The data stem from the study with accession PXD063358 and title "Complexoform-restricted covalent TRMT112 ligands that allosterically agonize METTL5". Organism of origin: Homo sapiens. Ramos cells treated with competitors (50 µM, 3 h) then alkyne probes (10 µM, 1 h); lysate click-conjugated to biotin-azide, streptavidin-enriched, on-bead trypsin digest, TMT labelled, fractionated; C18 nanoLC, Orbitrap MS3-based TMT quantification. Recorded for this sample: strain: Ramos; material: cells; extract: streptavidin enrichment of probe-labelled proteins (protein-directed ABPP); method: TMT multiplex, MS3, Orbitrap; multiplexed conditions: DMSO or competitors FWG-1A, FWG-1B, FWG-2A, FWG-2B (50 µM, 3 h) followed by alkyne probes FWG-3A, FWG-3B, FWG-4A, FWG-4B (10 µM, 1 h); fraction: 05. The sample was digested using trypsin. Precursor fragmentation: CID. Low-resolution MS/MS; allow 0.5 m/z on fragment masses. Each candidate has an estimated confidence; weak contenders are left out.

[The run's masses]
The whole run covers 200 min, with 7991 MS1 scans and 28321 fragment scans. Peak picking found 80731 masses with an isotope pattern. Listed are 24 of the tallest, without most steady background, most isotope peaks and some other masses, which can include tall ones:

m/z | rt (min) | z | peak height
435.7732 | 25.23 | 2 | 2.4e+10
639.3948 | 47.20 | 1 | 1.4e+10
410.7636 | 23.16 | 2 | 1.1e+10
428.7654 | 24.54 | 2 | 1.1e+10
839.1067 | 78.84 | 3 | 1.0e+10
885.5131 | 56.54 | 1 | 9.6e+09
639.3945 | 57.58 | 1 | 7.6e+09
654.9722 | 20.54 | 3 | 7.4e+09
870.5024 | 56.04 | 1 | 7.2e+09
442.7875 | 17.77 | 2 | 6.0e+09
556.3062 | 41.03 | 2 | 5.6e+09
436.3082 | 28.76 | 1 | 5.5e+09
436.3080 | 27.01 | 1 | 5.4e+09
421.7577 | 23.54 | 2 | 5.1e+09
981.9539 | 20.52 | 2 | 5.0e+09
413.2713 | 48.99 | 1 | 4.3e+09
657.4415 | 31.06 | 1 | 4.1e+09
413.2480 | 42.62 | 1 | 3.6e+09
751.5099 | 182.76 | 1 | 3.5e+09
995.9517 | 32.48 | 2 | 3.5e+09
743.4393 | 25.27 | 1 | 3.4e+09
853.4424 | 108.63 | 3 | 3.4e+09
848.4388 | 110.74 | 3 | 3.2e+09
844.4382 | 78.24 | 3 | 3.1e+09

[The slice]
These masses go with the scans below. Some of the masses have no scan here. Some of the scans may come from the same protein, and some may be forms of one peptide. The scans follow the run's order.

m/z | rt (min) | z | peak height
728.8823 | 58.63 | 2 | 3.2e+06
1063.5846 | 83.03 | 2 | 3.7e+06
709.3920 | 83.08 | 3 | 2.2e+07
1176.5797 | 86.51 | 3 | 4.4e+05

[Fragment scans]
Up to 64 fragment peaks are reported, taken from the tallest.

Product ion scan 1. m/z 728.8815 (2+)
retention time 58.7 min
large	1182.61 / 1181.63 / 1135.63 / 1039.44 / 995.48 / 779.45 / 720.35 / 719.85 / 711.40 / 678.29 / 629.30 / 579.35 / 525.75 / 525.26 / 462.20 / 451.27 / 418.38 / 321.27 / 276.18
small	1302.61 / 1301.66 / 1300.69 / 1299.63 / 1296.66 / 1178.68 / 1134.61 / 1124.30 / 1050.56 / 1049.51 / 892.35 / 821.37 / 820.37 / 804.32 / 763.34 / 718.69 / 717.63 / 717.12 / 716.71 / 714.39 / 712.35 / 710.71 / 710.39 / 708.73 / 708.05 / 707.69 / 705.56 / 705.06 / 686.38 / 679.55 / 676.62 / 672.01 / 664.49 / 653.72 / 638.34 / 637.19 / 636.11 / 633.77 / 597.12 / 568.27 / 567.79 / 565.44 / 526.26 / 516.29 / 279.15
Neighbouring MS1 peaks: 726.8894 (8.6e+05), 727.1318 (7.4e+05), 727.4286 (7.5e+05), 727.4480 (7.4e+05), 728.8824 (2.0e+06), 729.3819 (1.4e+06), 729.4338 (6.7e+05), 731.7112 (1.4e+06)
Identified fragments: y_2+ = 276.18; y_4+ = 462.20; y_6+ = 678.29; y_8+ = 892.35; y_9+ = 1039.44; b_1+ = 418.38; b_2+ = 565.44; b_3+ = 664.49; b_4+ = 779.45; b_6+ = 995.48; b_8+ = 1181.63; precursor-H2O++ = 719.85; b_8+ M+1 = 1182.61
Sequences that fit: {"[TMTpro]-LFVDTDADTR": "confident, 98%"}

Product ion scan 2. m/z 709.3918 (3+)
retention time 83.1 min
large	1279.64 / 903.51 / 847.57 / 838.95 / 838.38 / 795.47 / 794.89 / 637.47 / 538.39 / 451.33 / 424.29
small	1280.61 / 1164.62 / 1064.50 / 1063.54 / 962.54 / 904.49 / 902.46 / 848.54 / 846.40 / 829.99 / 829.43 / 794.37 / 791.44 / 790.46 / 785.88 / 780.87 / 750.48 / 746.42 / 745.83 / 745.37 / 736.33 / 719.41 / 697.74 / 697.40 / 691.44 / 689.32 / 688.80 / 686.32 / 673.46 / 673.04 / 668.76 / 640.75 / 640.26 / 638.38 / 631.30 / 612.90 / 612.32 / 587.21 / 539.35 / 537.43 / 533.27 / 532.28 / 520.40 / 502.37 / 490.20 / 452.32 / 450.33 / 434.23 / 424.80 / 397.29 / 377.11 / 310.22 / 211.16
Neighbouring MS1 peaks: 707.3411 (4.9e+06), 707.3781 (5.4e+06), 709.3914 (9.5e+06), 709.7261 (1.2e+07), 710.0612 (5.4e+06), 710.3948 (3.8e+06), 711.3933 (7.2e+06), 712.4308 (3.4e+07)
Identified fragments: y_1+ = 451.33; y_2+ = 538.39; y_3+ = 637.47; y_4+ = 750.48; y_5+ = 847.57; y_5++ = 424.29; y_6+ = 962.54; y_8++ = 612.32; b_1+ = 434.23; b_4+ = 719.41; b_5+ = 790.46; b_6+ = 903.51; b_7+ = 1063.54; b_8+ = 1164.62; b_9+ = 1279.64; b_9++ = 640.26; b_10++ = 688.80; b_11++ = 745.37; b_12++ = 794.89; b_9-H2O++ = 631.30; b_12-H2O++ = 785.88; a_4+ = 691.44; y_1+ M+1 = 452.32; y_2+ M+1 = 539.35; y_3+ M+1 = 638.38; b_5+ M+1 = 791.44; y_5+ M+1 = 848.54; b_6+ M+1 = 904.49; b_7+ M+1 = 1064.50; b_9+ M+1 = 1280.61
Sequences that fit: {"[TMTpro]-EVGEAIC[Carbamidomethyl]TDPLVSK[TMTpro]": "confident, 99%"}

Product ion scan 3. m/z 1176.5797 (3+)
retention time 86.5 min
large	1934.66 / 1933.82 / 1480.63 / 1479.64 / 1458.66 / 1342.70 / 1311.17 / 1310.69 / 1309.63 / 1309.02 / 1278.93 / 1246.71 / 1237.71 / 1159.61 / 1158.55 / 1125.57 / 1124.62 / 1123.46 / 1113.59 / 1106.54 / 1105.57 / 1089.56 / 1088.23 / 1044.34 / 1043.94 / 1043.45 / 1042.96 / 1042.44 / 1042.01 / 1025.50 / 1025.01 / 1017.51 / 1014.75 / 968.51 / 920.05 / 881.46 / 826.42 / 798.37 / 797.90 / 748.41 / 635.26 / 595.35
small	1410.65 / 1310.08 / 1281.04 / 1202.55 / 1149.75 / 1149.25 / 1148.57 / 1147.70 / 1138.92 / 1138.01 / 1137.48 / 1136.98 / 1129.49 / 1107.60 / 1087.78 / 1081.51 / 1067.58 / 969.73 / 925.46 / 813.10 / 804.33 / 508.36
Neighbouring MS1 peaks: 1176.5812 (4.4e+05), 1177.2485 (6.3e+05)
Identified fragments: y_2+ = 508.36; y_3+ = 595.35; y_7+ = 881.46; y_8+ = 968.51; y_9+ = 1067.58; y_10+ = 1124.62; y_11+ = 1237.71; y_14++ = 797.90; y_19++ = 1025.01; y_23++ = 1278.93; y_24++ = 1342.70; b_13+ = 1479.64; b_18+ = 1933.82; b_22++ = 1202.55; b_24++ = 1281.04; b_8-H2O+ = 826.42; b_21-H2O++ = 1136.98; b_20++ or y_20++ = 1089.56; y_10+ M+1 = 1125.57; b_13+ M+1 = 1480.63; b_18+ M+1 = 1934.66
Sequences that fit: {"[Acetyl]-AGDSEQTLQNHQQPNGGEPFLIGVSGGTASGK[TMTpro]": "probable, 90%"}

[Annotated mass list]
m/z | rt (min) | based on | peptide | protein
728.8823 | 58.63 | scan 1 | [TMTpro]-LFVDTDADTR | UCK2
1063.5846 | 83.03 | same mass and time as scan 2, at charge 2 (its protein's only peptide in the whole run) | [TMTpro]-EVGEAIC[Carbamidomethyl]TDPLVSK[TMTpro] | ALDH5A1 (rests on one peptide)
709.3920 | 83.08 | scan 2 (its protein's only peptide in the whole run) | [TMTpro]-EVGEAIC[Carbamidomethyl]TDPLVSK[TMTpro] | ALDH5A1 (rests on one peptide)
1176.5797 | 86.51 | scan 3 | [Acetyl]-AGDSEQTLQNHQQPNGGEPFLIGVSGGTASGK[TMTpro] | UCK2

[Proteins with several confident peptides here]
- Scans 1 and 3: 2 peptides of Uridine-cytidine kinase 2 (UCK2, Q9BZX2). These scans cover residues 2-33 and 153-162 of its 261 residues.